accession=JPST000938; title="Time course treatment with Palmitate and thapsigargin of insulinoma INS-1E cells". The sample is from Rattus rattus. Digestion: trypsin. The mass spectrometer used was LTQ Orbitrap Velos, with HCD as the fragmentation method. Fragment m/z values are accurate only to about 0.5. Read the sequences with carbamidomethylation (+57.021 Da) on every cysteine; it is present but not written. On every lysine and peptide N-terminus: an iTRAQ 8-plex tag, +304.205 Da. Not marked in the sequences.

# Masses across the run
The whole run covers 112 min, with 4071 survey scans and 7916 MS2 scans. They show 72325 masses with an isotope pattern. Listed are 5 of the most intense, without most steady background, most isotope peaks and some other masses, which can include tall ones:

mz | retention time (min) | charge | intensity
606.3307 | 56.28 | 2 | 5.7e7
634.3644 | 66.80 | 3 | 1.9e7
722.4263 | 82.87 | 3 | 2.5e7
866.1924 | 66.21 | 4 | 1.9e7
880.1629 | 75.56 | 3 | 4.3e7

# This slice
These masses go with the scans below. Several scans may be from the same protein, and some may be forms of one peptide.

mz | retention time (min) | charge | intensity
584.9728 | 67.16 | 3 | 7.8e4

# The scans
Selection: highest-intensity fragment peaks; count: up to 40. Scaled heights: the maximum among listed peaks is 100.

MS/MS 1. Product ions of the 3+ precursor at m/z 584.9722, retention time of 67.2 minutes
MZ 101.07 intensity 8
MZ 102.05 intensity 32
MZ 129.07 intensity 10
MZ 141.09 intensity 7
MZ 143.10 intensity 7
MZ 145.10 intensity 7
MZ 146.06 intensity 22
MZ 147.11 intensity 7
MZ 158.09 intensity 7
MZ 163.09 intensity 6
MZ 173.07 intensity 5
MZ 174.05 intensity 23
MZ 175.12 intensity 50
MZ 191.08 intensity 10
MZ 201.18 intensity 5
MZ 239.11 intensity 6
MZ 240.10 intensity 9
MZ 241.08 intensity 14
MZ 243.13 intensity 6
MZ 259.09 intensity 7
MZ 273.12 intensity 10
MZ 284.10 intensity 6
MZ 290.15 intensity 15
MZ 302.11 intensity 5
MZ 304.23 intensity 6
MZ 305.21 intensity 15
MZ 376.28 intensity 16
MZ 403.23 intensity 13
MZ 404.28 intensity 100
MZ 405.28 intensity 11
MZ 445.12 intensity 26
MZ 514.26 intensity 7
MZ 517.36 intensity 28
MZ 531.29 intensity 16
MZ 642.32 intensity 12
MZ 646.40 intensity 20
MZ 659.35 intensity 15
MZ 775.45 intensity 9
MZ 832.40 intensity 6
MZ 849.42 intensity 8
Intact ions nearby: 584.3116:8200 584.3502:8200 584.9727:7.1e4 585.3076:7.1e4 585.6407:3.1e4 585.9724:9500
Top hit: AGGRTFSSAPGGGGGGR, moderate, 65% / none of these, very weak, 35%
Source protein: Sidekick cell adhesion molecule 1 (Sdk1, A0A8I6A427, Rattus norvegicus), if the peptide is right
Identified fragments:
ion	m/z
y3++	145.10
y1-NH3	158.09
y1	175.12
y7++	259.09
b1	376.28
y5	403.23
y7	517.36
b4	646.40

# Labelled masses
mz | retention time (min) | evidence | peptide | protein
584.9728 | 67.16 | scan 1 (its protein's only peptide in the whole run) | AGGRTFSSAPGGGGGGR (uncertain) | Sdk1, if the peptide is right (rests on one peptide)